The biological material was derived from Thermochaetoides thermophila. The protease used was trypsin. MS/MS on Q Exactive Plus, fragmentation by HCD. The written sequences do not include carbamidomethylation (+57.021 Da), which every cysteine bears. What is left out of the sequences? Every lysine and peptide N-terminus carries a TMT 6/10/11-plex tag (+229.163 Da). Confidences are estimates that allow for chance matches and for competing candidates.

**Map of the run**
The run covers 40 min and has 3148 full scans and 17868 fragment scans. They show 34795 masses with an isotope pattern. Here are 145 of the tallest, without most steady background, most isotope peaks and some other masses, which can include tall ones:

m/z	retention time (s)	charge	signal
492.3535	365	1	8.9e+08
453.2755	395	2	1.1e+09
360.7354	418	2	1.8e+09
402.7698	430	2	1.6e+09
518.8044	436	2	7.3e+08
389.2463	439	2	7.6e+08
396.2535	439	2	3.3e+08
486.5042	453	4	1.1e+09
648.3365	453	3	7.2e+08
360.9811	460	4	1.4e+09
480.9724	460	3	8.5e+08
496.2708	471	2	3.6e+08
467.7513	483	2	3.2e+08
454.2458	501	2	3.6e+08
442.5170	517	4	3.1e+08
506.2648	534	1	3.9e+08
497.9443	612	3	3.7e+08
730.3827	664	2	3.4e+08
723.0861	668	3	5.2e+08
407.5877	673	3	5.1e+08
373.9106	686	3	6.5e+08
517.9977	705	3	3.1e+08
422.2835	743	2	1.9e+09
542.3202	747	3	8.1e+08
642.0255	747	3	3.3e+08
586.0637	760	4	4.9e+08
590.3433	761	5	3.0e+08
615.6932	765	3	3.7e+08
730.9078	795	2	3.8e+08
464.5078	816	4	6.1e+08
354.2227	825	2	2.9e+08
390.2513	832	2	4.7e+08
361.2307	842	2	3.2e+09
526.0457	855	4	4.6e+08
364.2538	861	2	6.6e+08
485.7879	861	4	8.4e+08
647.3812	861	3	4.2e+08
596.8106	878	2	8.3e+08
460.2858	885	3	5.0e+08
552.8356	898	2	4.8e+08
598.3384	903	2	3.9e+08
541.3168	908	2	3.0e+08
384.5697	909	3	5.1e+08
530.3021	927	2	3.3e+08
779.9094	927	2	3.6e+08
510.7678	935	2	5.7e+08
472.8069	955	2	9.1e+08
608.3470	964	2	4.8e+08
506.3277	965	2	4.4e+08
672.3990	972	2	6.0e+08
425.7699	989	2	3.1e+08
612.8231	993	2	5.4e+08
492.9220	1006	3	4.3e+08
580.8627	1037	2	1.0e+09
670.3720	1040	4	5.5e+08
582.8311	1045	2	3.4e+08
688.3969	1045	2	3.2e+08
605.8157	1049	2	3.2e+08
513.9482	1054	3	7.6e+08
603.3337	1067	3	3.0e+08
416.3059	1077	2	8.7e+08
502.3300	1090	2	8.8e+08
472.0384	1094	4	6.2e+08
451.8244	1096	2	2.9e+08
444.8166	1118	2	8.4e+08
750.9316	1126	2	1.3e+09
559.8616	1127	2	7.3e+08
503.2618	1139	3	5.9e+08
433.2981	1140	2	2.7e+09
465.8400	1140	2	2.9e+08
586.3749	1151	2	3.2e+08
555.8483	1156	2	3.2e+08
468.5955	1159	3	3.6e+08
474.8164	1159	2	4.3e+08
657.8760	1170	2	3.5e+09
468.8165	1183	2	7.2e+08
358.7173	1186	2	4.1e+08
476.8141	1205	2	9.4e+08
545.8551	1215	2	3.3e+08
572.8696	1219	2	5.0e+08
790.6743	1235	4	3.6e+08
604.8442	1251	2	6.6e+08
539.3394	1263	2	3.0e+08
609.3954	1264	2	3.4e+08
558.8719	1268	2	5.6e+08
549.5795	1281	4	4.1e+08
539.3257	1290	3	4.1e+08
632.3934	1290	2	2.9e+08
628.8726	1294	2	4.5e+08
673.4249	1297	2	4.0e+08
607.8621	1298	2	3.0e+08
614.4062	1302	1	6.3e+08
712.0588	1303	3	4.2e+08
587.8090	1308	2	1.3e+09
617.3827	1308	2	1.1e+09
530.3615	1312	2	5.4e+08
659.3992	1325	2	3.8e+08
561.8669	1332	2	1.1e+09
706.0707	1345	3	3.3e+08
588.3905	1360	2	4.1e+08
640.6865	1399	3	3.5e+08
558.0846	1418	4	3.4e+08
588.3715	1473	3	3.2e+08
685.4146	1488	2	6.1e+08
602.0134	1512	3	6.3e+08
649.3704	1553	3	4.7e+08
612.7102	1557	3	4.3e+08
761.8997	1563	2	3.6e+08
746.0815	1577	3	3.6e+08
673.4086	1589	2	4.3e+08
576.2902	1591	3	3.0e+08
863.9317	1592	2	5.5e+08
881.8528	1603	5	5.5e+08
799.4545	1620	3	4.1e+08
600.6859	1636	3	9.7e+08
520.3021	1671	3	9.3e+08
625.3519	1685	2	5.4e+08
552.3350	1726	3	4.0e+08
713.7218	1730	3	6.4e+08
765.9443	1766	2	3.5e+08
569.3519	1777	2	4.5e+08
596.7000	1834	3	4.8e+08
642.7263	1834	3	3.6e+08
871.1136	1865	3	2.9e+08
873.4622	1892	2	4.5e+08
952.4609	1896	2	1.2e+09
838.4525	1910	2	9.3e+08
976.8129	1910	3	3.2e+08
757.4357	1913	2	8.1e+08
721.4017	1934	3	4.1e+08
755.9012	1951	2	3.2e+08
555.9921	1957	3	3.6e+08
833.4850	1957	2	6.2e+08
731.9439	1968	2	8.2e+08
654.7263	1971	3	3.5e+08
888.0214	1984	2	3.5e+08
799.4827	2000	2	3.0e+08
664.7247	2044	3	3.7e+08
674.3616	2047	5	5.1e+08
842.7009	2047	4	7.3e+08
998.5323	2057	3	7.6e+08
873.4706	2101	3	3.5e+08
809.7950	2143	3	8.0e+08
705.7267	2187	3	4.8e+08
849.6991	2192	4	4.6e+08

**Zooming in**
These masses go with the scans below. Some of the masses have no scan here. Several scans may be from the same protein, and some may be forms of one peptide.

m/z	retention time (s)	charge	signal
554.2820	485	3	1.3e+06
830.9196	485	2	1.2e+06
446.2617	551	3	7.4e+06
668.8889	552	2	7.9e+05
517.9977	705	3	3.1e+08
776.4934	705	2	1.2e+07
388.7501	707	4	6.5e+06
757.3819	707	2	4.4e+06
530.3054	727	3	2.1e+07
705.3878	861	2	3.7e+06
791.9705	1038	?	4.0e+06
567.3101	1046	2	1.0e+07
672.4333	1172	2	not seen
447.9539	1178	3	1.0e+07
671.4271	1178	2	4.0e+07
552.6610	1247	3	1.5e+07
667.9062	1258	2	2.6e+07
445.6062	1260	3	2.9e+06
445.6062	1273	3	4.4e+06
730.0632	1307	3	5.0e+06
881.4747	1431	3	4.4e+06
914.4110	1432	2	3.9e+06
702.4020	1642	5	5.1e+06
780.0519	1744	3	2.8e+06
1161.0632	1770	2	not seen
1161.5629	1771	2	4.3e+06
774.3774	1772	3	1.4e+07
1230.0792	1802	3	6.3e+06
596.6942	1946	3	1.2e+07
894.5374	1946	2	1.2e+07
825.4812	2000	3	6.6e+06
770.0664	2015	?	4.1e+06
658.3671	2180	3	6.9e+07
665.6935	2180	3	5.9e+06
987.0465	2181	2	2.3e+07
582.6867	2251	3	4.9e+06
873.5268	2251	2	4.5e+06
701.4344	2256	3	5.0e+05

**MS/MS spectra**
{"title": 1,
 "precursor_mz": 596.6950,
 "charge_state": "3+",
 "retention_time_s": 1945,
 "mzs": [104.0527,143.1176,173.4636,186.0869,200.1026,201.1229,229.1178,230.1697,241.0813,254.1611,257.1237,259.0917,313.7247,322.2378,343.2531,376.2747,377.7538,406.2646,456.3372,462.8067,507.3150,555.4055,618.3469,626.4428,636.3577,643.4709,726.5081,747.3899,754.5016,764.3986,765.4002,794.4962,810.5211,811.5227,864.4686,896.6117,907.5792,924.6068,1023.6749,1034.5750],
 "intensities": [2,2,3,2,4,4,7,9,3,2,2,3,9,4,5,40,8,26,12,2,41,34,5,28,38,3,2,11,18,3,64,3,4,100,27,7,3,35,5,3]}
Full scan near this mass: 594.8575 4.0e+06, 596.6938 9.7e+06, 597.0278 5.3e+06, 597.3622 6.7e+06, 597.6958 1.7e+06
Peaks accounted for: y_1 376.27 | y_2 507.32 | y_2^2 254.16 | y_3 636.36 | y_4 765.40 | y_5 864.47 | y_7 1034.58 | b_1 343.25 | b_2 456.34 | b_3 555.41 | b_4 626.44 | b_5 754.50 | b_6 811.52 | b_7 924.61 | b_8 1023.67 | y_3-H2O 618.35 | y_4-H2O 747.39 | b_6-NH3 794.50 | b_7-NH3 907.58 | a_5 726.51 | a_7 896.61 | internal QG 186.09 | internal AQ 200.10 | internal VE-CO 201.12 | internal VE 229.12 | internal EE-H2O 241.08 | internal AQG 257.12 | internal EE 259.09 | M immonium 104.05 | whole tag 230.17
Putative peptide: ILVAQGLVEEMK (very high, 99%)
From: O-methyltransferase-like protein (CTHT_0039970, G0S8Q5, Chaetomium thermophilum)

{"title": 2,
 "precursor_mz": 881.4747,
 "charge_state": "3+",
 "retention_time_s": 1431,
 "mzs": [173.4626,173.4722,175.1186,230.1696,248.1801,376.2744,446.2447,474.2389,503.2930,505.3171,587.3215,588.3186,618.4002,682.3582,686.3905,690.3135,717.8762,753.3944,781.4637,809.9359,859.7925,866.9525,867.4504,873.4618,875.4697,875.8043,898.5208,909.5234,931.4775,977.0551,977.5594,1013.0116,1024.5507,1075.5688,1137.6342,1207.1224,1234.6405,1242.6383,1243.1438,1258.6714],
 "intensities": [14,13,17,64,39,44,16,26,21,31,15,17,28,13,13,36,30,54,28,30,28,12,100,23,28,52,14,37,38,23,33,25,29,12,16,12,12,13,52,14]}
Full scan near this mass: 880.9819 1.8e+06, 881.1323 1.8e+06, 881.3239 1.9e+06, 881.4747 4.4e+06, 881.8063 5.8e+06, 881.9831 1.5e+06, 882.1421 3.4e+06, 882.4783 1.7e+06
Peaks accounted for: y_1 376.27 | y_2 505.32 | y_3 618.40 | y_4 781.46 | y_5 909.52 | y_6 1024.55 | y_7 1137.63 | y_13^2 977.06 | b_2 446.24 | b_4 690.31 | b_6^2 588.32 | b_8^2 682.36 | b_9^2 717.88 | b_10^2 753.39 | b_11^2 809.94 | b_12^2 867.45 | b_13^2 931.48 | b_14^2 1013.01 | b_7-H2O 1258.67 | precursor-H2O^3 875.47 | precursor-NH3^3 875.80 | whole tag 230.17 | y_13^2 13C 977.56
Putative peptide: TDEDKQTSAALDQYLEK (very high, 99%)
From: Importin N-terminal domain-containing protein (CTHT_0048410, G0SB02, Chaetomium thermophilum)

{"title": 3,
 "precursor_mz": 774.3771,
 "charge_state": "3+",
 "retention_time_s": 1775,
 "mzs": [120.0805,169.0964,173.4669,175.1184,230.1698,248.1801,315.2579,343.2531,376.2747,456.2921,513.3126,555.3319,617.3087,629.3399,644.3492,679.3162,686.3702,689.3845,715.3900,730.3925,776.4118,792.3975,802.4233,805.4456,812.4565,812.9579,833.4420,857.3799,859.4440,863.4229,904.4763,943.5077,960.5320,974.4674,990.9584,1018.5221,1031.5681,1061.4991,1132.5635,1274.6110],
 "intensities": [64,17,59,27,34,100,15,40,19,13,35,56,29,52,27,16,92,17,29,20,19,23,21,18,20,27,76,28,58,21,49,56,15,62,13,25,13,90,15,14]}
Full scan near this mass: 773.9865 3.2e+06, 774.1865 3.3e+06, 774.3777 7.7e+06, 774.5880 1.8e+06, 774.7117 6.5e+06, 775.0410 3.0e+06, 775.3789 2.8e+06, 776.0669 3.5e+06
Peaks accounted for: y_1 175.12 | y_4 456.29 | y_5 513.31 | y_6 644.35 | y_7 715.39 | y_8 802.42 | y_9 859.44 | y_10 974.47 | y_11 1061.50 | b_1 343.25 | b_3 555.33 | b_4 686.37 | b_5 833.44 | b_6 904.48 | b_7 1018.52 | b_8 1132.56 | a_1 315.26 | a_5 805.45 | internal PA 169.10 | F immonium 120.08 | whole tag 230.17
Putative peptide: LPDMFANNQSN[Deamidated]GSAMGPALR (very high, 99%)
From: Protein transport protein SEC24 (CTHT_0048450, G0SB06, Chaetomium thermophilum)

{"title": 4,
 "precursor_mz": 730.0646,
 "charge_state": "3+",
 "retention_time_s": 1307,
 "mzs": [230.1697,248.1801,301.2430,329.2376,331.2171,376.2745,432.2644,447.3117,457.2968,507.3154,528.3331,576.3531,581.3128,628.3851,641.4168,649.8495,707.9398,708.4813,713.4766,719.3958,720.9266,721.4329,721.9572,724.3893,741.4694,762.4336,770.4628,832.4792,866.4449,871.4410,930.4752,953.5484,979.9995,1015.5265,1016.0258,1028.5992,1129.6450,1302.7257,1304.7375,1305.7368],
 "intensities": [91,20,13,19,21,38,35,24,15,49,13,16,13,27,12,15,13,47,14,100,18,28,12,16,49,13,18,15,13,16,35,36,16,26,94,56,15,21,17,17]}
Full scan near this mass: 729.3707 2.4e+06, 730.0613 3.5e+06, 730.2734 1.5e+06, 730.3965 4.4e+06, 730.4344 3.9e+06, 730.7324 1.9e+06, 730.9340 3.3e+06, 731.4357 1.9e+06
Peaks accounted for: y_1 376.27 | y_2 447.31 | y_3 576.35 | y_4 762.43 | y_7^2 581.31 | y_12^2 866.44 | y_13^2 930.48 | b_1 329.24 | b_2 457.30 | b_3 528.33 | b_4 641.42 | b_5 770.46 | b_9^2 649.85 | b_12^2 871.44 | a_1 301.24 | precursor-NH3^3 724.39 | whole tag 230.17
Putative peptide: VQALEQERDQWEAK (very high, 99%)
From: Putative tropomyosin protein (CTHT_0027890, G0S7E8, Chaetomium thermophilum)
Likely interfering peptide: TTPVIPDMK (2+, m/z 730.43): b_2 432.26 | y_2 507.32 | b_4 628.39 | y_4 719.40 | b_5 741.47 | y_5 832.48 | b_7 953.55 | y_7 1028.60 | y_8 1129.65

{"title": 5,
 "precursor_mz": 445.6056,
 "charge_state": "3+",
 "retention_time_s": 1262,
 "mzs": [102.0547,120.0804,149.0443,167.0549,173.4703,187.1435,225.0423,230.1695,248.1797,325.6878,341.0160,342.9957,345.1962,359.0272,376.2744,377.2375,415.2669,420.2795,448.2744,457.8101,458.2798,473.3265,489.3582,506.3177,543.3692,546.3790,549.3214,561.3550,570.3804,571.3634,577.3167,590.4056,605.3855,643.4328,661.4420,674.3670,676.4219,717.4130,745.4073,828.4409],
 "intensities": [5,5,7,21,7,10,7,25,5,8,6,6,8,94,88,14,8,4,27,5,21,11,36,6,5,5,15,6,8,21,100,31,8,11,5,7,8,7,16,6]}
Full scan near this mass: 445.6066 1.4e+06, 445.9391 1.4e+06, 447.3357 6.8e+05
Peaks accounted for: y_1 376.27 | y_2 489.36 | y_3 590.41 | y_4 661.44 | b_1 377.24 | b_2 448.27 | b_3 577.32 | b_4 674.37 | b_5 745.41 | y_4-H2O 643.43 | b_6-H2O 828.44 | a_2 420.28 | a_3 549.32 | a_5 717.41 | E immonium 102.05 | F immonium 120.08 | whole tag 230.17
Putative peptide: FAEPATLK (very high, 99%)
From: Putative calcium ion binding protein (CTHT_0009800, G0S0F1, Chaetomium thermophilum)

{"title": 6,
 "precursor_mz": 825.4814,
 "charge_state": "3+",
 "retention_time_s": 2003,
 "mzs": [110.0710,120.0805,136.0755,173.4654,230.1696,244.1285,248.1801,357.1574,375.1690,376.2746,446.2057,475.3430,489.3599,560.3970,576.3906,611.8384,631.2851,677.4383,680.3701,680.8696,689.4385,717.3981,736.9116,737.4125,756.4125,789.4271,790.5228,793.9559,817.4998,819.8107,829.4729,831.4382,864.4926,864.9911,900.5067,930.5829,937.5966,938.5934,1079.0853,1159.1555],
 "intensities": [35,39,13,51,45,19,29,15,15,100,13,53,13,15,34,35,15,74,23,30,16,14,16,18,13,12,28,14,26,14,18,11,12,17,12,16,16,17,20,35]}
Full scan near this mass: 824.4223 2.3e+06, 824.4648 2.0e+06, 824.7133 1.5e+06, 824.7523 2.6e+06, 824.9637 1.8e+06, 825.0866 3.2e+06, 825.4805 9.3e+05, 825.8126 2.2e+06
Peaks accounted for: y_1 376.27 | y_2 475.34 | b_12^2 900.51 | precursor-NH3^3 819.81 | whole tag 230.17
Putative peptide: NSVLEAEVEKLEAQ[Deamidated]VK (very low, 25%) / KASDPDVVAMAQNLSLK (very low, 10%) / NSVLEAEVEKLEAQVK picked at isotope +1 (very low, 5%) / N[Deamidated]SVLEAEVEKLEAQVK (very low, 5%)
From: Putative tropomyosin protein (CTHT_0027890, G0S7E8, Chaetomium thermophilum), if the peptide is right

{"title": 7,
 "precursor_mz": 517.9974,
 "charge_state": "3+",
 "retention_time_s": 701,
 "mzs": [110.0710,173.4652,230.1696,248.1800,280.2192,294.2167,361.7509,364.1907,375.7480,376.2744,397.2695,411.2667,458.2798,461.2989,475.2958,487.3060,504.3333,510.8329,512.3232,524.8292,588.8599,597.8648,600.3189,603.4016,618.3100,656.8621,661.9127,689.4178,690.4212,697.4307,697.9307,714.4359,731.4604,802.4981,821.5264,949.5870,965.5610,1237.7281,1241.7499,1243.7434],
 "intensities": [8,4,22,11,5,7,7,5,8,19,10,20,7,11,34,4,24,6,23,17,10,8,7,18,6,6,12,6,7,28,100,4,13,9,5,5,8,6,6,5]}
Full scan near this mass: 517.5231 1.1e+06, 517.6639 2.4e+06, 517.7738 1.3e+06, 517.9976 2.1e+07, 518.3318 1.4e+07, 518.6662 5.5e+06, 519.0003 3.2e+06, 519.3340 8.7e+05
Peaks accounted for: y_1 376.27 | y_2 504.33 | y_3 603.40 | y_4 731.46 | y_5 802.50 | y_6 965.56 | b_1^2 294.22 | b_2^2 375.75 | b_3 821.53 | b_3^2 411.27 | b_4 949.59 | b_4^2 475.30 | b_5^2 524.83 | b_6^2 588.86 | y_2-NH3 487.31 | y_4-NH3 714.44 | precursor-NH3^3 512.32 | whole tag 230.17
Putative peptide: KYAQVQK (very high, 99%)
From: Putative tropomyosin protein (CTHT_0027890, G0S7E8, Chaetomium thermophilum)

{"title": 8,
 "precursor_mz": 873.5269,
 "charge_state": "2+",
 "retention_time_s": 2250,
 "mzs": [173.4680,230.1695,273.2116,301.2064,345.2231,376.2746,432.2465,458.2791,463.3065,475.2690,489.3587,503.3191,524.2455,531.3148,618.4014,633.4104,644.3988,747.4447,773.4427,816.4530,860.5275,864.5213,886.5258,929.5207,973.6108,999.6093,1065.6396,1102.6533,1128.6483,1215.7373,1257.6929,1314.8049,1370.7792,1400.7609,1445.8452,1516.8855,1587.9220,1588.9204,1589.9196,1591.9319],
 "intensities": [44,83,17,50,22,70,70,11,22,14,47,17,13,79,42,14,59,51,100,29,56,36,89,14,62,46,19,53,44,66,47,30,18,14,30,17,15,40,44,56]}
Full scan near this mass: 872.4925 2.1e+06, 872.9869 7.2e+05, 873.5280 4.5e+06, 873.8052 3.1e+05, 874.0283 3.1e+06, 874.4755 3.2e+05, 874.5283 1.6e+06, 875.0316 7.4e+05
Peaks accounted for: y_1 376.27 | y_2 489.36 | y_3 618.40 | y_4 747.44 | y_5 860.53 | y_6 973.61 | y_7 1102.65 | y_8 1215.74 | y_9 1314.80 | y_10 1445.85 | b_1 301.21 | b_2 432.25 | b_3 531.31 | b_4 644.40 | b_5 773.44 | b_6 886.53 | b_7 999.61 | b_8 1128.65 | b_9 1257.69 | b_10 1370.78 | a_1 273.21 | a_3 503.32 | precursor-H2O^2 864.52 | whole tag 230.17
Putative peptide: AMVLELLEELK (very high, 99%)
From: Importin N-terminal domain-containing protein (CTHT_0048410, G0SB02, Chaetomium thermophilum)

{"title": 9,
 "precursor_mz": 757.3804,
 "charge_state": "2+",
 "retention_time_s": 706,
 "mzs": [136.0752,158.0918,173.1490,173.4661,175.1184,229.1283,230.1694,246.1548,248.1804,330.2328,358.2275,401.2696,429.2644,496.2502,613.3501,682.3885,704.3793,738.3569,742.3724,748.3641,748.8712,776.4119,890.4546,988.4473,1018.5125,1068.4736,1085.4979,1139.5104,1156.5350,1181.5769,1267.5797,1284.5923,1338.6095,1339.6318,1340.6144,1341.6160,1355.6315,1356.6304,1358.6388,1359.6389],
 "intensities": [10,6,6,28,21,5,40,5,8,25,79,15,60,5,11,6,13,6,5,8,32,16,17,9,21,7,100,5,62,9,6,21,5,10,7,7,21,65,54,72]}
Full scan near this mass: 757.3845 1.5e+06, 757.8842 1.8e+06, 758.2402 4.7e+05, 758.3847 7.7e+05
Peaks accounted for: y_1 175.12 | y_2 246.15 | y_4 496.25 | y_6 738.36 | y_8 988.45 | y_9 1085.50 | y_10 1156.54 | b_1 358.23 | b_2 429.26 | b_4 613.35 | b_5 776.41 | b_6 890.45 | b_7 1018.51 | b_8 1181.58 | y_1-NH3 158.09 | y_2-NH3 229.13 | y_9-NH3 1068.47 | y_10-NH3 1139.51 | a_1 330.23 | a_2 401.27 | precursor-NH3^2 748.87 | Y immonium 136.08 | whole tag 230.17
Putative peptide: QAPSYNQYSAR (very high, 99%)
From: RHO1 GDP-GTP exchange protein 1-like protein (CTHT_0008080, G0RZY6, Chaetomium thermophilum)

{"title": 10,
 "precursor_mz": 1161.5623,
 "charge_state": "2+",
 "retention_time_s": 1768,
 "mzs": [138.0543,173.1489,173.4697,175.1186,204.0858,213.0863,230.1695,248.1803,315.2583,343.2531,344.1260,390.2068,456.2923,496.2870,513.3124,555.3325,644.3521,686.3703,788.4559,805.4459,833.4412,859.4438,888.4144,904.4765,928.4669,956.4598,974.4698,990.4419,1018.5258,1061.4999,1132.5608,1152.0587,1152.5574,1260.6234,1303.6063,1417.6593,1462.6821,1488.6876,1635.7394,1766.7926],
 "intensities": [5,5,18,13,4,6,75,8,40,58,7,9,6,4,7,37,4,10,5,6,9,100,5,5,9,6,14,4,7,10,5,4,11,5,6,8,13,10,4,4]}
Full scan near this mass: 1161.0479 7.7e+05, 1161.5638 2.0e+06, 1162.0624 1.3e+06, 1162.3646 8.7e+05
Peaks accounted for: y_1 175.12 | y_4 456.29 | y_5 513.31 | y_6 644.35 | y_9 859.44 | y_10 974.47 | y_11 1061.50 | y_13 1303.61 | y_14 1417.66 | y_15 1488.69 | y_16 1635.74 | y_17 1766.79 | b_1 343.25 | b_3 555.33 | b_4 686.37 | b_5 833.44 | b_6 904.48 | b_7 1018.53 | b_8 1132.56 | b_9 1260.62 | b_11 1462.68 | y_5-NH3 496.29 | y_10-H2O 956.46 | a_1 315.26 | a_5 805.45 | precursor-H2O^2 1152.06 | precursor-NH3^2 1152.56 | internal PD 213.09 | internal PDM 344.13 | whole tag 230.17
Putative peptide: LPDMFANNQSN[Deamidated]GSAMGPALR picked at isotope +1 (high, 90%)
From: Protein transport protein SEC24 (CTHT_0048450, G0SB06, Chaetomium thermophilum)

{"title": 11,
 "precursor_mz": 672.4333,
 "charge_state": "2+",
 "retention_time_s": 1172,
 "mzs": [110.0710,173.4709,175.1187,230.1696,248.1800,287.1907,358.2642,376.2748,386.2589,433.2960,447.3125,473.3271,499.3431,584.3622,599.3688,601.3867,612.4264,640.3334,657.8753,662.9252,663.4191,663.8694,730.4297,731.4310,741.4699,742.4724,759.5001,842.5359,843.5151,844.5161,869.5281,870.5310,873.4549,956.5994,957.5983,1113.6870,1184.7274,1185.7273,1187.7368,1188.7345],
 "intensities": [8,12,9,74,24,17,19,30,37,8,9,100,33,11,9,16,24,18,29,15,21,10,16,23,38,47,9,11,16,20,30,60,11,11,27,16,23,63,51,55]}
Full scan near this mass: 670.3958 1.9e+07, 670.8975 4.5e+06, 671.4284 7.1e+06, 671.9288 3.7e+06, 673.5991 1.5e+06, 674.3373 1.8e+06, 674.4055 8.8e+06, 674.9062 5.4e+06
Peaks accounted for: y_1 376.27 | y_2 473.33 | y_3 601.39 | y_4 730.43 | y_5 843.52 | y_6 956.60 | b_1 287.19 | b_2 386.26 | b_3 499.34 | b_4 612.43 | b_5 741.47 | b_6 869.53 | y_3-NH3 584.36 | a_2 358.26 | whole tag 230.17 | y_4 13C 731.43 | b_5 13C 742.47 | y_5 13C 844.52 | b_6 13C 870.53 | y_6 13C 957.60
Putative peptide: GVLLEQPK picked at isotope +2 (very high, 99%)
From: Monothiol glutaredoxin-5, mitochondrial (CTHT_0061790, G0SFE8, Chaetomium thermophilum)

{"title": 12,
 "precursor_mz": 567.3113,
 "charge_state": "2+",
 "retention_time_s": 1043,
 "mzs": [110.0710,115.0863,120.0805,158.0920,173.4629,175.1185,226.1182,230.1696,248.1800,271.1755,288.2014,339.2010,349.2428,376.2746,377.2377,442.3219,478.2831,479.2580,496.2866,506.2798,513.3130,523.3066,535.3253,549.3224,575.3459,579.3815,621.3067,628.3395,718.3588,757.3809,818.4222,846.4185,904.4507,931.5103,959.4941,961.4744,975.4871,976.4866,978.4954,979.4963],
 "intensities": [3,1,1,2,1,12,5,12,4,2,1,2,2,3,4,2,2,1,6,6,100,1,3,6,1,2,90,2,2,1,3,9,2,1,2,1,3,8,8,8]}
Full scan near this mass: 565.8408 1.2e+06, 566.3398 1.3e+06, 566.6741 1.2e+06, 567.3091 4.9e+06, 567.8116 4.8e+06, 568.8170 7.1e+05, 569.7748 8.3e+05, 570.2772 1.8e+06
Peaks accounted for: y_1 175.12 | y_2 288.20 | y_4 513.31 | y_5 628.34 | y_6 757.38 | b_1 377.24 | b_2 506.28 | b_3 621.31 | b_4 718.36 | b_5 846.42 | b_6 959.49 | y_1-NH3 158.09 | y_2-NH3 271.18 | y_4-NH3 496.29 | a_1 349.24 | a_2 478.28 | a_5 818.42 | a_6 931.51 | internal PQ 226.12 | internal PQI 339.20 | F immonium 120.08 | whole tag 230.17
Putative peptide: FEDPQIR (very high, 99%)
From: Importin N-terminal domain-containing protein (CTHT_0048410, G0SB02, Chaetomium thermophilum)

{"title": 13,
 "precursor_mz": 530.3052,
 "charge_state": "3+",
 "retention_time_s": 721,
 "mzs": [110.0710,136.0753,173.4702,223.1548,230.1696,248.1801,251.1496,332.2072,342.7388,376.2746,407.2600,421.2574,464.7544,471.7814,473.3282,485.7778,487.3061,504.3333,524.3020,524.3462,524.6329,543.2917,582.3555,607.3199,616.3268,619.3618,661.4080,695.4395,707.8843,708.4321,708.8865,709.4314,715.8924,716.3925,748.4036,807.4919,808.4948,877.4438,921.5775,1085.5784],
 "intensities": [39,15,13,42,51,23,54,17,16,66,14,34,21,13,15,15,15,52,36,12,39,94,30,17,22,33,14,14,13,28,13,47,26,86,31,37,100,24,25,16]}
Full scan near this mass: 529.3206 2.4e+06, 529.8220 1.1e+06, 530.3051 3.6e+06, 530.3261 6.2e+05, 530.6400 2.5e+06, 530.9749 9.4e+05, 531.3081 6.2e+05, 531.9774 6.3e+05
Peaks accounted for: y_1 376.27 | y_2 504.33 | y_3 619.36 | y_4 748.40 | y_5 877.44 | b_5^2 421.26 | b_6^2 485.78 | b_7 1085.58 | b_7^2 543.29 | b_8^2 607.32 | y_2-NH3 487.31 | b_3-NH3 582.36 | b_4-NH3 695.44 | precursor-H2O^3 524.30 | precursor-NH3^3 524.63 | whole tag 230.17
Putative peptide: RNVLEEDQK (very high, 99%)
From: Ribosomal protein (CTHT_0034790, G0S6G0, Chaetomium thermophilum)

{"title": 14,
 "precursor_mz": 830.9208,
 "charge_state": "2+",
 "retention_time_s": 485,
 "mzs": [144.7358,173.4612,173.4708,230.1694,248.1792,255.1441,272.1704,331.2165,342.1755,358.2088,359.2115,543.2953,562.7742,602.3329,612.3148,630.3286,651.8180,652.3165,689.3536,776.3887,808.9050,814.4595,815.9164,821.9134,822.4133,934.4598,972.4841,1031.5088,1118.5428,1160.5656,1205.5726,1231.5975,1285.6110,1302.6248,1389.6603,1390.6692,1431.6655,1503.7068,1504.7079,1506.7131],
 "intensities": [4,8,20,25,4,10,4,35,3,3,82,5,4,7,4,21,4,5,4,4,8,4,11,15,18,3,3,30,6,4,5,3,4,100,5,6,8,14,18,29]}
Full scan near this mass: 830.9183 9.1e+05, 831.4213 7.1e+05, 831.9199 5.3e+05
Peaks accounted for: y_2 272.17 | y_7 689.35 | y_8 776.39 | y_10 934.46 | y_11 1031.51 | y_12 1118.54 | y_13 1205.57 | y_14^2 651.82 | b_1 359.21 | b_3 543.30 | b_4 630.33 | b_8 972.48 | b_10 1160.57 | b_11 1231.60 | b_12 1302.62 | b_13 1389.66 | y_2-NH3 255.14 | y_3-NH3 342.18 | y_14-NH3 1285.61 | b_4-H2O 612.31 | a_1 331.22 | a_4 602.33 | precursor-H2O^2 821.91 | precursor-NH3^2 822.41 | whole tag 230.17 | y_14^2 13C 652.32 | b_13 13C 1390.67
Putative peptide: EPSSPGTSTSAASPR (very high, 99%)
From: Protein sip5 (CTHT_0046520, G0S9N4, Chaetomium thermophilum)

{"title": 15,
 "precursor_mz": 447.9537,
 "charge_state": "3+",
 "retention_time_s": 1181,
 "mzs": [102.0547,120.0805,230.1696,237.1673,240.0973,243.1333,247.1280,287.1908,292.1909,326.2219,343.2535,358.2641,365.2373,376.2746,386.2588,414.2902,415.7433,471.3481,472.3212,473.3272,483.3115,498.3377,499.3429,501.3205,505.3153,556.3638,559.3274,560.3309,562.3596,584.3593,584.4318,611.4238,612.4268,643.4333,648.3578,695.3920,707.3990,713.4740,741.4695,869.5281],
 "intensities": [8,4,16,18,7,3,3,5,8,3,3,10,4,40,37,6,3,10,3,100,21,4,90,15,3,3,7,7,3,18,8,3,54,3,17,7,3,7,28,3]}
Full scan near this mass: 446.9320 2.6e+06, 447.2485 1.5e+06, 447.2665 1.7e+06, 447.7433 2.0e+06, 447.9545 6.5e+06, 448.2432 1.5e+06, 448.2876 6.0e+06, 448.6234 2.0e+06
Peaks accounted for: y_1 376.27 | y_2 473.33 | y_2^2 237.17 | b_1 287.19 | b_2 386.26 | b_3 499.34 | b_4 612.43 | b_5 741.47 | b_6 869.53 | y_3-NH3 584.36 | a_2 358.26 | a_3 471.35 | a_4 584.43 | a_5 713.47 | internal LE 243.13 | E immonium 102.05 | whole tag 230.17
Putative peptide: GVLLEQPK (very high, 99%)
From: Monothiol glutaredoxin-5, mitochondrial (CTHT_0061790, G0SFE8, Chaetomium thermophilum)

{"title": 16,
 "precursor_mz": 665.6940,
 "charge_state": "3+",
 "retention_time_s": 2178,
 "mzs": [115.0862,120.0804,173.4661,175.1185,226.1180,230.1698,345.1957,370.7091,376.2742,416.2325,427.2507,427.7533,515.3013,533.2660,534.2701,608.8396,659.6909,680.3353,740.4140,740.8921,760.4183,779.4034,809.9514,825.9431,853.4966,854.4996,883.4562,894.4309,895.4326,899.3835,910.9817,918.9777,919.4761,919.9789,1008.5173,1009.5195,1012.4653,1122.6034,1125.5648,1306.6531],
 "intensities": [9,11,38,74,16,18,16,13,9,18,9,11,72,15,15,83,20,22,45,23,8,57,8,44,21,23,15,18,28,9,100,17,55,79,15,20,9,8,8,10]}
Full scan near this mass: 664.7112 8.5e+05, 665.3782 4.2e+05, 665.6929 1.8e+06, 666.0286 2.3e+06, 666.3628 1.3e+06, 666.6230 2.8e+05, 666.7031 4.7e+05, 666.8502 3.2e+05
Peaks accounted for: y_1 175.12 | y_5 533.27 | y_6 680.34 | y_7 779.40 | y_13^2 740.89 | y_15^2 825.94 | b_1 345.20 | b_2 416.23 | b_3 515.30 | b_5 740.41 | b_6 853.50 | y_8-NH3 899.38 | y_9-NH3 1012.47 | precursor-H2O^3 659.69 | internal PQ 226.12 | F immonium 120.08 | whole tag 230.17
Putative peptide: DAVPQLLIDVFGVSDR, carrying a sodium ion in place of a proton (+21.982 Da) at an undetermined site (high, 90%)
From: Protein transport protein SEC24 (CTHT_0048450, G0SB06, Chaetomium thermophilum)

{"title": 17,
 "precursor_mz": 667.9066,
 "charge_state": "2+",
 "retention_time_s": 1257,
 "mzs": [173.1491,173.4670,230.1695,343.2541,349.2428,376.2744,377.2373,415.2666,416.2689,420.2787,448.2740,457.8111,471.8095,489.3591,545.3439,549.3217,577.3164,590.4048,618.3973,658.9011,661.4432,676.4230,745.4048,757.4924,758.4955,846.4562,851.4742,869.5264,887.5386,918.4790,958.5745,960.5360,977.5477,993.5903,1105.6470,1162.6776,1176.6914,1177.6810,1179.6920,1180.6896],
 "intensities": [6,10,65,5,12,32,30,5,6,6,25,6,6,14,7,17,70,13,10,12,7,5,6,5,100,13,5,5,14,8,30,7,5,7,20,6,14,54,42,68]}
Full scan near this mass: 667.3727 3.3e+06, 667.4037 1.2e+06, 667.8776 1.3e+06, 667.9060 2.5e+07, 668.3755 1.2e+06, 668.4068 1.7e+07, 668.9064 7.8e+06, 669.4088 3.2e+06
Same neutral mass as scan 5, in a different charge state and at about the same time. Recurring here: scan 5's b_1, b_2, b_3, b_5, y_1, y_2, y_3 and y_4.
Peaks accounted for: y_1 376.27 | y_2 489.36 | y_3 590.40 | y_4 661.44 | y_5 758.50 | y_6 887.54 | y_7 958.57 | b_1 377.24 | b_2 448.27 | b_3 577.32 | b_5 745.40 | b_6 846.46 | y_6-H2O 869.53 | a_1 349.24 | a_2 420.28 | a_3 549.32 | precursor-H2O^2 658.90 | whole tag 230.17
Putative peptide: FAEPATLK (very high, 99%)
From: Putative calcium ion binding protein (CTHT_0009800, G0S0F1, Chaetomium thermophilum)

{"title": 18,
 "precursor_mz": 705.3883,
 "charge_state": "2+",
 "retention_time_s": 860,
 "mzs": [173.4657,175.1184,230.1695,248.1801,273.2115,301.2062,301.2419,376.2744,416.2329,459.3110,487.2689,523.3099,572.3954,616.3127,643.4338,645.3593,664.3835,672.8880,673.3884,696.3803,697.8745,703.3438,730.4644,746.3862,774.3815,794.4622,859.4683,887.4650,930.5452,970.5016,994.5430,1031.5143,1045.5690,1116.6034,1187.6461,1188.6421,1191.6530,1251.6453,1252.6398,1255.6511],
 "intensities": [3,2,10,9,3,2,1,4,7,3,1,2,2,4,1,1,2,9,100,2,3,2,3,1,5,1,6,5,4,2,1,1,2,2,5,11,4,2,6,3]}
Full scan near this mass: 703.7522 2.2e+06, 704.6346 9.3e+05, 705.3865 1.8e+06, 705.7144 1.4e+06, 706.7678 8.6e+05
Peaks accounted for: y_1 376.27 | y_2 523.31 | y_5 794.46 | y_7 994.54 | b_1 301.21 | b_2 416.23 | b_3 487.27 | b_4 616.31 | b_5 703.34 | b_6 774.38 | b_7 887.47 | y_2-CH4SO 459.31 | y_3-CH4SO 572.40 | y_4-CH4SO 643.43 | y_5-CH4SO 730.46 | y_7-CH4SO 930.55 | y_8-CH4SO 1045.57 | b_8-CH4SO 970.50 | a_1 273.21 | a_6 746.39 | a_7 859.47 | precursor-CH4SO^2 673.39 | precursor-H2O^2 696.38 | whole tag 230.17
Putative peptide: ADAESAIM[Oxidation]K (very high, 99%)
From: ABM domain-containing protein (CTHT_0059840, G0SEV5, Chaetomium thermophilum)

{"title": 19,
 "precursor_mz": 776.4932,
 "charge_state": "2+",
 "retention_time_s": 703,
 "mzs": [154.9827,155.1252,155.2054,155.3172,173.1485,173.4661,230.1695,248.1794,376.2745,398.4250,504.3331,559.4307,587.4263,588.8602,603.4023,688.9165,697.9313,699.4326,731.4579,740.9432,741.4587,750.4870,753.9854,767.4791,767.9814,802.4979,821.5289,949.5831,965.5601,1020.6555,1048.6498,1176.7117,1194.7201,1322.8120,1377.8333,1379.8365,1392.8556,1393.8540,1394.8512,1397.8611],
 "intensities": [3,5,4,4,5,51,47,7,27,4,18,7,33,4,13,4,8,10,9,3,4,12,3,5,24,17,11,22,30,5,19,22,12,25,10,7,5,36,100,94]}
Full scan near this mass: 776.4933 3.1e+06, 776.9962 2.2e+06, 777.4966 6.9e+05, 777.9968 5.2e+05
Same neutral mass as scan 7, in a different charge state and at about the same time. The peaks in common include that scan's b_4, b_6^2, y_1, y_2, y_3, y_4, y_5 and y_6.
Peaks accounted for: y_1 376.27 | y_2 504.33 | y_3 603.40 | y_4 731.46 | y_5 802.50 | y_6 965.56 | b_1 587.43 | b_2 750.49 | b_3 821.53 | b_4 949.58 | b_5 1048.65 | b_6 1176.71 | b_6^2 588.86 | a_1 559.43 | a_5 1020.66 | precursor-H2O^2 767.48 | precursor-NH3^2 767.98 | whole tag 230.17
Putative peptide: KYAQVQK (very high, 99%)
From: Putative tropomyosin protein (CTHT_0027890, G0S7E8, Chaetomium thermophilum)

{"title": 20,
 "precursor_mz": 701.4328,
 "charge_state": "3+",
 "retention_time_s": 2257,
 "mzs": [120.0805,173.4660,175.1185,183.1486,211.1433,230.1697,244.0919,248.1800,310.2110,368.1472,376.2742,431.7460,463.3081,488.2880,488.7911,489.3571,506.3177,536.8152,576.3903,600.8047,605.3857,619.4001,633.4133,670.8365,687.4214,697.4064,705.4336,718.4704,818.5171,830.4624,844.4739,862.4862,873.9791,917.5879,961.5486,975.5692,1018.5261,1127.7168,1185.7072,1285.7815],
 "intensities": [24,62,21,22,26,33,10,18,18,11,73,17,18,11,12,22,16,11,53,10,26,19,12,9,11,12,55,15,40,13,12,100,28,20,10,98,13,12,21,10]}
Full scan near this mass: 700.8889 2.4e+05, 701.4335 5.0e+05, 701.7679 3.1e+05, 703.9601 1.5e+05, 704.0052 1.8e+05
Peaks accounted for: y_1 376.27 | y_2 489.36 | y_3 576.39 | y_4 705.43 | y_5 818.52 | y_6 917.59 | y_8 1127.72 | b_2 506.32 | b_3 619.40 | b_5 862.49 | b_6 975.57 | b_8 1185.71 | y_4-H2O 687.42 | b_5-H2O 844.47 | internal LP-CO 183.15 | internal LP 211.14 | internal QD 244.09 | internal PIV 310.21 | whole tag 230.17
Putative peptide: YILQDLPIVIESLK (very high, 99%)
From: O-methyltransferase-like protein (CTHT_0039970, G0S8Q5, Chaetomium thermophilum)

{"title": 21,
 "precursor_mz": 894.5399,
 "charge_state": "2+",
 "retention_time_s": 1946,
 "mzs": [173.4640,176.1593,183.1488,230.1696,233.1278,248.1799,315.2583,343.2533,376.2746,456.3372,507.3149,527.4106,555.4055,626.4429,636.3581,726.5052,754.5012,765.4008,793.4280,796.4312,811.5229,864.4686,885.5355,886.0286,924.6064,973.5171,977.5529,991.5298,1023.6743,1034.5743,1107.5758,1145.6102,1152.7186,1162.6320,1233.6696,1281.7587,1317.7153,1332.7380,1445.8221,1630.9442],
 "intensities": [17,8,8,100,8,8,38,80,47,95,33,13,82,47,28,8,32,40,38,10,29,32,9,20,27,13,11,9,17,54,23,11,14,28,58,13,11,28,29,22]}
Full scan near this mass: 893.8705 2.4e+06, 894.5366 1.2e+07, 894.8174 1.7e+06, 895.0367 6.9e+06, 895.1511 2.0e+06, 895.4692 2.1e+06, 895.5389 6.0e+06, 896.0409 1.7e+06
Same neutral mass as scan 1, at another charge and at about the same time. The peaks in common include scan 1's b_7, b_8, y_1, y_2, y_3, y_4, y_5 and y_7.
Peaks accounted for: y_1 376.27 | y_2 507.31 | y_3 636.36 | y_4 765.40 | y_5 864.47 | y_6 977.55 | y_7 1034.57 | y_8 1162.63 | y_9 1233.67 | y_10 1332.74 | y_11 1445.82 | b_1 343.25 | b_2 456.34 | b_3 555.41 | b_4 626.44 | b_5 754.50 | b_6 811.52 | b_7 924.61 | b_8 1023.67 | b_9 1152.72 | b_10 1281.76 | y_8-NH3 1145.61 | a_1 315.26 | a_3 527.41 | a_5 726.51 | precursor-H2O^2 885.54 | precursor-NH3^2 886.03 | whole tag 230.17
Putative peptide: ILVAQGLVEEMK (very high, 99%)
From: O-methyltransferase-like protein (CTHT_0039970, G0S8Q5, Chaetomium thermophilum)

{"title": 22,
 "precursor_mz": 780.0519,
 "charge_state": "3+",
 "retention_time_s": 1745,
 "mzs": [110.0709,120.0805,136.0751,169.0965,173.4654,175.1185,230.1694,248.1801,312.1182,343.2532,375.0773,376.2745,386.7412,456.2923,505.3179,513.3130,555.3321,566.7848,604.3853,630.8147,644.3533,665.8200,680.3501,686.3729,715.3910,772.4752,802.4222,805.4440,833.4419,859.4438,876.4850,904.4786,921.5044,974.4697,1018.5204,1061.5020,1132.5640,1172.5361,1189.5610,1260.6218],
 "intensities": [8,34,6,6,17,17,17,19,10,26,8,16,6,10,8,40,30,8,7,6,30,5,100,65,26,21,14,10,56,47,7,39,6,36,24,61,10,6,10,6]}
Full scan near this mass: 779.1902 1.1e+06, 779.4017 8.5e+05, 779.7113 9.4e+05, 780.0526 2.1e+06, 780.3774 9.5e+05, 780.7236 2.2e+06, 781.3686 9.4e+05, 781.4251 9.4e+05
Peaks accounted for: y_1 175.12 | y_4 456.29 | y_5 513.31 | b_1 343.25 | b_3 555.33 | b_4 686.37 | b_5 833.44 | b_6 904.48 | b_7 1018.52 | b_8 1132.56 | b_9 1260.62 | a_5 805.44 | a_6 876.49 | internal PA 169.10 | F immonium 120.08 | whole tag 230.17
Putative peptide: LPDMFANNQSNGSAM[Oxidation]GPALR picked at isotope +2 (very high, 98%)
From: Protein transport protein SEC24 (CTHT_0048450, G0SB06, Chaetomium thermophilum)

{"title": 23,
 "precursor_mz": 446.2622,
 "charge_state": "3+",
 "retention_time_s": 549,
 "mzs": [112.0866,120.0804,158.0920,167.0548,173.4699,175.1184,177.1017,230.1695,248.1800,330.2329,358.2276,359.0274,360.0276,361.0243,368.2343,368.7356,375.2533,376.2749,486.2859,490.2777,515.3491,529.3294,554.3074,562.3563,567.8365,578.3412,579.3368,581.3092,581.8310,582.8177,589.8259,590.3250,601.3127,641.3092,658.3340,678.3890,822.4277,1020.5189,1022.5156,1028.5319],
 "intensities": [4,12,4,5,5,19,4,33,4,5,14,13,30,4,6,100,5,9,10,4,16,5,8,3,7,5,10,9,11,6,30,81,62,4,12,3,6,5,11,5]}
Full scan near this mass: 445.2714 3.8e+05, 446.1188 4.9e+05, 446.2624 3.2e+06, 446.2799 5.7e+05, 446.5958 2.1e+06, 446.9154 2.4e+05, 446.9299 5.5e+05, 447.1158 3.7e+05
Peaks accounted for: y_1 175.12 | y_4^2 368.74 | y_6^2 490.28 | b_1 358.23 | b_2 486.29 | b_3 601.31 | b_4 658.33 | b_6^2 581.83 | y_1-NH3 158.09 | y_2-NH3 515.35 | b_4-NH3 641.31 | a_1 330.23 | internal GFK 562.36 | R-NH3 immonium 112.09 | F immonium 120.08 | whole tag 230.17
Putative peptide: QQDGFKR (very high, 98%)
From: ABM domain-containing protein (CTHT_0059840, G0SEV5, Chaetomium thermophilum)

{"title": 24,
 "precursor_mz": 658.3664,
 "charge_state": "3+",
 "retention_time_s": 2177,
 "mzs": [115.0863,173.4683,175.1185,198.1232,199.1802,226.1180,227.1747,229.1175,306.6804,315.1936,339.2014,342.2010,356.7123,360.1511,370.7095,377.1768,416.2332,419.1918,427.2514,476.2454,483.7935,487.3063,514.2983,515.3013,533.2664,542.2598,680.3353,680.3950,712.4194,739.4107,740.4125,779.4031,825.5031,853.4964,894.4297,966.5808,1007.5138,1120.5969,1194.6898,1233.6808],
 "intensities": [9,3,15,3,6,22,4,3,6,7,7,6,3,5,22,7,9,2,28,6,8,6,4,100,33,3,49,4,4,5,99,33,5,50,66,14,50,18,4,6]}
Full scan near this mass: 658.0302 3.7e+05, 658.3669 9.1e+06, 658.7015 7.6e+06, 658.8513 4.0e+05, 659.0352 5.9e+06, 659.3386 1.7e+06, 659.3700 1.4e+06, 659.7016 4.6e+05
Against scan 16, this peptide measures about 21.98 Da lighter. Shared peaks include that scan's b_2, b_3, b_5, b_6, y_1, y_5, y_6 and y_7.
Peaks accounted for: y_1 175.12 | y_3 377.18 | y_4 476.25 | y_5 533.27 | y_6 680.34 | y_7 779.40 | y_8 894.43 | y_9 1007.51 | y_10 1120.60 | y_11 1233.68 | b_2 416.23 | b_3 515.30 | b_5 740.41 | b_6 853.50 | b_7 966.58 | b_9 1194.69 | y_3-NH3 360.15 | a_3 487.31 | a_5 712.42 | a_6 825.50 | internal PQ-CO 198.12 | internal LL-CO 199.18 | internal PQ 226.12 | internal LL 227.17 | internal ID 229.12 | internal PQL 339.20 | internal LID 342.20 | internal DVFG 419.19 | internal PQLLID 680.40
Putative peptide: DAVPQLLIDVFGVSDR (very high, 99%)
From: Protein transport protein SEC24 (CTHT_0048450, G0SB06, Chaetomium thermophilum)

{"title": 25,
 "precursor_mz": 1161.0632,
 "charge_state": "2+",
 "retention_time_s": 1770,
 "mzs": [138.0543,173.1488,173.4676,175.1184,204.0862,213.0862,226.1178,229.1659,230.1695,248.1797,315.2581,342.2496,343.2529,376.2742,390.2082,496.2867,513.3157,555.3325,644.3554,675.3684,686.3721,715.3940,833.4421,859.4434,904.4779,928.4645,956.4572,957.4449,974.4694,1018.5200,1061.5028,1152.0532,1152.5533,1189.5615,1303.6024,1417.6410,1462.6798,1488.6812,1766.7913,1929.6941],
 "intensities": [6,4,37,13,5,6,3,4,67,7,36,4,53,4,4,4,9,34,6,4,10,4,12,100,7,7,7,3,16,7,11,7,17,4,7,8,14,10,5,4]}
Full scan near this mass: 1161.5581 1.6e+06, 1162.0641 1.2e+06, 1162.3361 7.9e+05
Same neutral mass as scan 3, at another charge and at about the same time. Shared peaks include scan 3's b_7, y_1, y_5, y_6, y_7, y_9, y_10 and y_11.
Peaks accounted for: y_1 175.12 | y_5 513.32 | y_6 644.36 | y_7 715.39 | y_9 859.44 | y_10 974.47 | y_11 1061.50 | y_12 1189.56 | y_13 1303.60 | y_14 1417.64 | y_15 1488.68 | y_17 1766.79 | b_1 343.25 | b_3 555.33 | b_4 686.37 | b_5 833.44 | b_6 904.48 | b_7 1018.52 | b_11 1462.68 | y_5-NH3 496.29 | y_10-H2O 956.46 | y_10-NH3 957.44 | a_1 315.26 | precursor-H2O^2 1152.05 | precursor-NH3^2 1152.55 | internal PD 213.09 | internal GPA 226.12 | whole tag 230.17
Putative peptide: LPDMFANNQSN[Deamidated]GSAMGPALR (very high, 99%)
From: Protein transport protein SEC24 (CTHT_0048450, G0SB06, Chaetomium thermophilum)

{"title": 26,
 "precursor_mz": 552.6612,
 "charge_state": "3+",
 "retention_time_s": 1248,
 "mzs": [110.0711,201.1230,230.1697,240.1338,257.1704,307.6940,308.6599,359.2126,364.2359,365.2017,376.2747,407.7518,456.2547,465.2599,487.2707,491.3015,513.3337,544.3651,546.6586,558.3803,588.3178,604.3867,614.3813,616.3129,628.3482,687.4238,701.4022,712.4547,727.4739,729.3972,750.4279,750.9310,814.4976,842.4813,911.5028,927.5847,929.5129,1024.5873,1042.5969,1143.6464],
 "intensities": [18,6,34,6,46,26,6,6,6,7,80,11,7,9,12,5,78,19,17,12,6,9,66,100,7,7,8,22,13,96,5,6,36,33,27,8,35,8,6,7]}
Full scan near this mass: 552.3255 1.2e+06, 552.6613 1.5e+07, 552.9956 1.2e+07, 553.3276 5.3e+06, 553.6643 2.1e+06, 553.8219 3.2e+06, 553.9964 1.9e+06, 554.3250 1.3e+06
Peaks accounted for: y_1 376.27 | y_2 513.33 | y_2^2 257.17 | y_3 614.38 | y_3^2 307.69 | y_4^2 364.24 | y_5 814.50 | y_5^2 407.75 | y_6 927.58 | b_1 359.21 | b_2 487.27 | b_3 616.31 | b_4 729.40 | b_5 842.48 | b_6 929.51 | b_7 1042.60 | b_8 1143.65 | b_6-H2O 911.50 | b_7-H2O 1024.59 | a_3 588.32 | a_4 701.40 | precursor-H2O^3 546.66 | internal IS 201.12 | H immonium 110.07 | whole tag 230.17
Putative peptide: EQEIISLTHK (very high, 99%)
From: Putative tropomyosin protein (CTHT_0027890, G0S7E8, Chaetomium thermophilum)

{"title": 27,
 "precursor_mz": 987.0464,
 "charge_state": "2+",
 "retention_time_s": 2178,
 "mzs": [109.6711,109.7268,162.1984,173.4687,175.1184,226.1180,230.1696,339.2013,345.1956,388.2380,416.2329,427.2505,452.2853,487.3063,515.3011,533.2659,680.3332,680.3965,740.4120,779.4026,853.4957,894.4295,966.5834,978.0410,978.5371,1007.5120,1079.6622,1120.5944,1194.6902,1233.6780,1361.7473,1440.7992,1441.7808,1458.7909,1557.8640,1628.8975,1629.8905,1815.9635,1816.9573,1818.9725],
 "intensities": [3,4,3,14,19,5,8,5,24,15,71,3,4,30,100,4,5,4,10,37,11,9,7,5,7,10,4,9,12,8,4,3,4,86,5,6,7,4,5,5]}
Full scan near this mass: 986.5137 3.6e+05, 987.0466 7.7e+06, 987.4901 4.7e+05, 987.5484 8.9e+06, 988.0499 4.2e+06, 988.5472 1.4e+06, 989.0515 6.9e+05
The same neutral mass as scan 24, in a different charge state and at about the same time. Shared peaks include that scan's y_1, y_5, y_6, y_7, y_8, y_9, y_10 and y_11.
Peaks accounted for: y_1 175.12 | y_5 533.27 | y_6 680.33 | y_7 779.40 | y_8 894.43 | y_9 1007.51 | y_10 1120.59 | y_11 1233.68 | y_12 1361.75 | y_13 1458.79 | y_14 1557.86 | y_15 1628.90 | b_1 345.20 | b_2 416.23 | b_3 515.30 | b_5 740.41 | b_6 853.50 | b_7 966.58 | b_8 1079.66 | b_9 1194.69 | a_2 388.24 | a_3 487.31 | precursor-H2O^2 978.04 | precursor-NH3^2 978.54 | internal PQ 226.12 | internal PQL 339.20 | internal PQLL 452.29 | internal PQLLID 680.40 | whole tag 230.17 | y_15 13C 1629.89
Putative peptide: DAVPQLLIDVFGVSDR (very high, 99%)
From: Protein transport protein SEC24 (CTHT_0048450, G0SB06, Chaetomium thermophilum)

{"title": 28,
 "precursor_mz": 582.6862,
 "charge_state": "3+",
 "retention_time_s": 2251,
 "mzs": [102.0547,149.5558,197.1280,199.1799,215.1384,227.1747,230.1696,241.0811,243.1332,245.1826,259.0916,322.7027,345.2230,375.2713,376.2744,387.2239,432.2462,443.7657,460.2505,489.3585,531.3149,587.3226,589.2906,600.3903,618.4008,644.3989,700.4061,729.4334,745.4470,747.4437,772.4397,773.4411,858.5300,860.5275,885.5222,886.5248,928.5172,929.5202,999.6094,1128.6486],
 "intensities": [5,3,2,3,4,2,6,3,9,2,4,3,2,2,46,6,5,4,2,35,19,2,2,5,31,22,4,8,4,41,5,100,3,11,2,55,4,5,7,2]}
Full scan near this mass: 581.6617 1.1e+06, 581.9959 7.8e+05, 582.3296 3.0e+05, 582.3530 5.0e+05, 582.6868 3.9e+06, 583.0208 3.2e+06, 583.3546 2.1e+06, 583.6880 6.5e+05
The same neutral mass as scan 8, in a different charge state and at about the same time. Recurring here: scan 8's b_6, b_7, b_8, y_1, y_2, y_3, y_4 and y_5.
Peaks accounted for: y_1 376.27 | y_2 489.36 | y_2^2 245.18 | y_3 618.40 | y_4 747.44 | y_5 860.53 | b_2 432.25 | b_3 531.31 | b_4 644.40 | b_5 773.44 | b_6 886.52 | b_7 999.61 | b_8 1128.65 | y_3-H2O 600.39 | y_4-H2O 729.43 | a_5 745.45 | a_6 858.53 | internal LL-CO 199.18 | internal LE-CO 215.14 | internal LL 227.17 | internal EE-H2O 241.08 | internal LE 243.13 | internal EE 259.09 | E immonium 102.05 | whole tag 230.17
Putative peptide: AMVLELLEELK (very high, 99%)
From: Importin N-terminal domain-containing protein (CTHT_0048410, G0SB02, Chaetomium thermophilum)

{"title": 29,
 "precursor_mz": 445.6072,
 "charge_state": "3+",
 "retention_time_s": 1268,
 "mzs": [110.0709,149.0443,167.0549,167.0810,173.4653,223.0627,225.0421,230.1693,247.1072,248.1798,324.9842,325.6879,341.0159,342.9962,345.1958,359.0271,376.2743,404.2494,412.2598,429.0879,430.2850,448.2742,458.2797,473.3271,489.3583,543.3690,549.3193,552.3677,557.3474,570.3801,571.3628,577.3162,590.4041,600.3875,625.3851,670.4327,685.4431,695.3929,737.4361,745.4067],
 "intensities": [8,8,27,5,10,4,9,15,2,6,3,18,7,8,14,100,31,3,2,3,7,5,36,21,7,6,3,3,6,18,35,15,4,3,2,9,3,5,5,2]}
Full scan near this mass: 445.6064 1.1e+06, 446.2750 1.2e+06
Same neutral mass as scan 17, in a different charge state and at about the same time. The peaks in common include that scan's b_2, b_3, b_5, y_1, y_2 and y_3.
Peaks accounted for: y_1 376.27 | y_2 489.36 | y_3 590.40 | b_2 448.27 | b_3 577.32 | b_5 745.41 | a_3 549.32 | whole tag 230.17
Putative peptide: FAEPATLK (high, 90%)
From: Putative calcium ion binding protein (CTHT_0009800, G0S0F1, Chaetomium thermophilum)

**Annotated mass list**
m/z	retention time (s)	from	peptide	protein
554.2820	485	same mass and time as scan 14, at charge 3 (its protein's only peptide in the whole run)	EPSSPGTSTSAASPR	Protein sip5 (G0S9N4) (rests on one peptide)
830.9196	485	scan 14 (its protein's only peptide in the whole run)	EPSSPGTSTSAASPR	Protein sip5 (G0S9N4) (rests on one peptide)
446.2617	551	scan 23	QQDGFKR	ABM domain-containing protein (G0SEV5)
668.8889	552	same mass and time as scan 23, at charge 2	QQDGFKR	ABM domain-containing protein (G0SEV5)
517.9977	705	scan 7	KYAQVQK	Putative tropomyosin protein (G0S7E8)
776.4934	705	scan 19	KYAQVQK	Putative tropomyosin protein (G0S7E8)
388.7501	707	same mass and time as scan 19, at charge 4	KYAQVQK	Putative tropomyosin protein (G0S7E8)
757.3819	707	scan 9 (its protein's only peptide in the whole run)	QAPSYNQYSAR	RHO1 GDP-GTP exchange protein 1-like protein (G0RZY6) (rests on one peptide)
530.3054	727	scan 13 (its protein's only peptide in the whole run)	RNVLEEDQK	Ribosomal protein (G0S6G0) (rests on one peptide)
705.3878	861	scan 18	ADAESAIM[Oxidation]K	ABM domain-containing protein (G0SEV5)
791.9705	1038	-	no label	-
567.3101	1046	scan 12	FEDPQIR	Importin N-terminal domain-containing protein (G0SB02)
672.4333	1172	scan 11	GVLLEQPK picked at isotope +2	Monothiol glutaredoxin-5, mitochondrial (G0SFE8)
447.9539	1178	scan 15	GVLLEQPK	Monothiol glutaredoxin-5, mitochondrial (G0SFE8)
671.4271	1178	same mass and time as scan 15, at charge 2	GVLLEQPK	Monothiol glutaredoxin-5, mitochondrial (G0SFE8)
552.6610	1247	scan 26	EQEIISLTHK	Putative tropomyosin protein (G0S7E8)
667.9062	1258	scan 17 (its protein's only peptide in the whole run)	FAEPATLK	Putative calcium ion binding protein (G0S0F1) (rests on one peptide)
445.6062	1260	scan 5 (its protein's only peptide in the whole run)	FAEPATLK	Putative calcium ion binding protein (G0S0F1) (rests on one peptide)
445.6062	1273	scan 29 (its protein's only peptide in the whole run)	FAEPATLK	Putative calcium ion binding protein (G0S0F1) (rests on one peptide)
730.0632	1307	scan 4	VQALEQERDQWEAK	Putative tropomyosin protein (G0S7E8)
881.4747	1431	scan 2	TDEDKQTSAALDQYLEK	Importin N-terminal domain-containing protein (G0SB02)
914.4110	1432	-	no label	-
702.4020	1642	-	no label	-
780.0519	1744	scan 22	LPDMFANNQSNGSAM[Oxidation]GPALR picked at isotope +2	Protein transport protein SEC24 (G0SB06)
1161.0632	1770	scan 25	LPDMFANNQSN[Deamidated]GSAMGPALR	Protein transport protein SEC24 (G0SB06)
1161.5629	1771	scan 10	LPDMFANNQSN[Deamidated]GSAMGPALR picked at isotope +1	Protein transport protein SEC24 (G0SB06)
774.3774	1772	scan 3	LPDMFANNQSN[Deamidated]GSAMGPALR	Protein transport protein SEC24 (G0SB06)
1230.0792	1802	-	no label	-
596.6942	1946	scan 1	ILVAQGLVEEMK	O-methyltransferase-like protein (G0S8Q5)
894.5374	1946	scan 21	ILVAQGLVEEMK	O-methyltransferase-like protein (G0S8Q5)
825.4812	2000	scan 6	NSVLEAEVEKLEAQ[Deamidated]VK (only a guess)	Putative tropomyosin protein (G0S7E8), if the peptide is right
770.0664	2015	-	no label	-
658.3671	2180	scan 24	DAVPQLLIDVFGVSDR	Protein transport protein SEC24 (G0SB06)
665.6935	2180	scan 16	DAVPQLLIDVFGVSDR + a sodium ion in place of a proton (+21.982 Da) (site open)	Protein transport protein SEC24 (G0SB06)
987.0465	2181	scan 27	DAVPQLLIDVFGVSDR	Protein transport protein SEC24 (G0SB06)
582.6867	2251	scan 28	AMVLELLEELK	Importin N-terminal domain-containing protein (G0SB02)
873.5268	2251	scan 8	AMVLELLEELK	Importin N-terminal domain-containing protein (G0SB02)
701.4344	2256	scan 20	YILQDLPIVIESLK	O-methyltransferase-like protein (G0S8Q5)

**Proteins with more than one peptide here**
- Scans 1, 20 and 21: 2 peptides of O-methyltransferase-like protein (CTHT_0039970, G0S8Q5, Chaetomium thermophilum). These scans cover residues 103-114 and 257-270 of its 400 residues.
- Scans 2, 8, 12 and 28: 3 peptides of Importin N-terminal domain-containing protein (CTHT_0048410, G0SB02, Chaetomium thermophilum). These scans cover residues 546-562, 572-578 and 1209-1219 of its 1283 residues.
- Scans 3, 10, 16, 22, 24, 25 and 27: 2 peptides of Protein transport protein SEC24 (CTHT_0048450, G0SB06, Chaetomium thermophilum). These scans cover residues 439-458 and 840-855 of its 942 residues.
- Scans 4, 7, 19 and 26: 3 peptides of Putative tropomyosin protein (CTHT_0027890, G0S7E8, Chaetomium thermophilum). These scans cover residues 40-49, 123-136 and 143-149 of its 161 residues. Scan 6 may belong here too.
- Scans 18 and 23: 2 peptides of ABM domain-containing protein (CTHT_0059840, G0SEV5, Chaetomium thermophilum). These scans cover residues 28-34 and 161-169 of its 191 residues.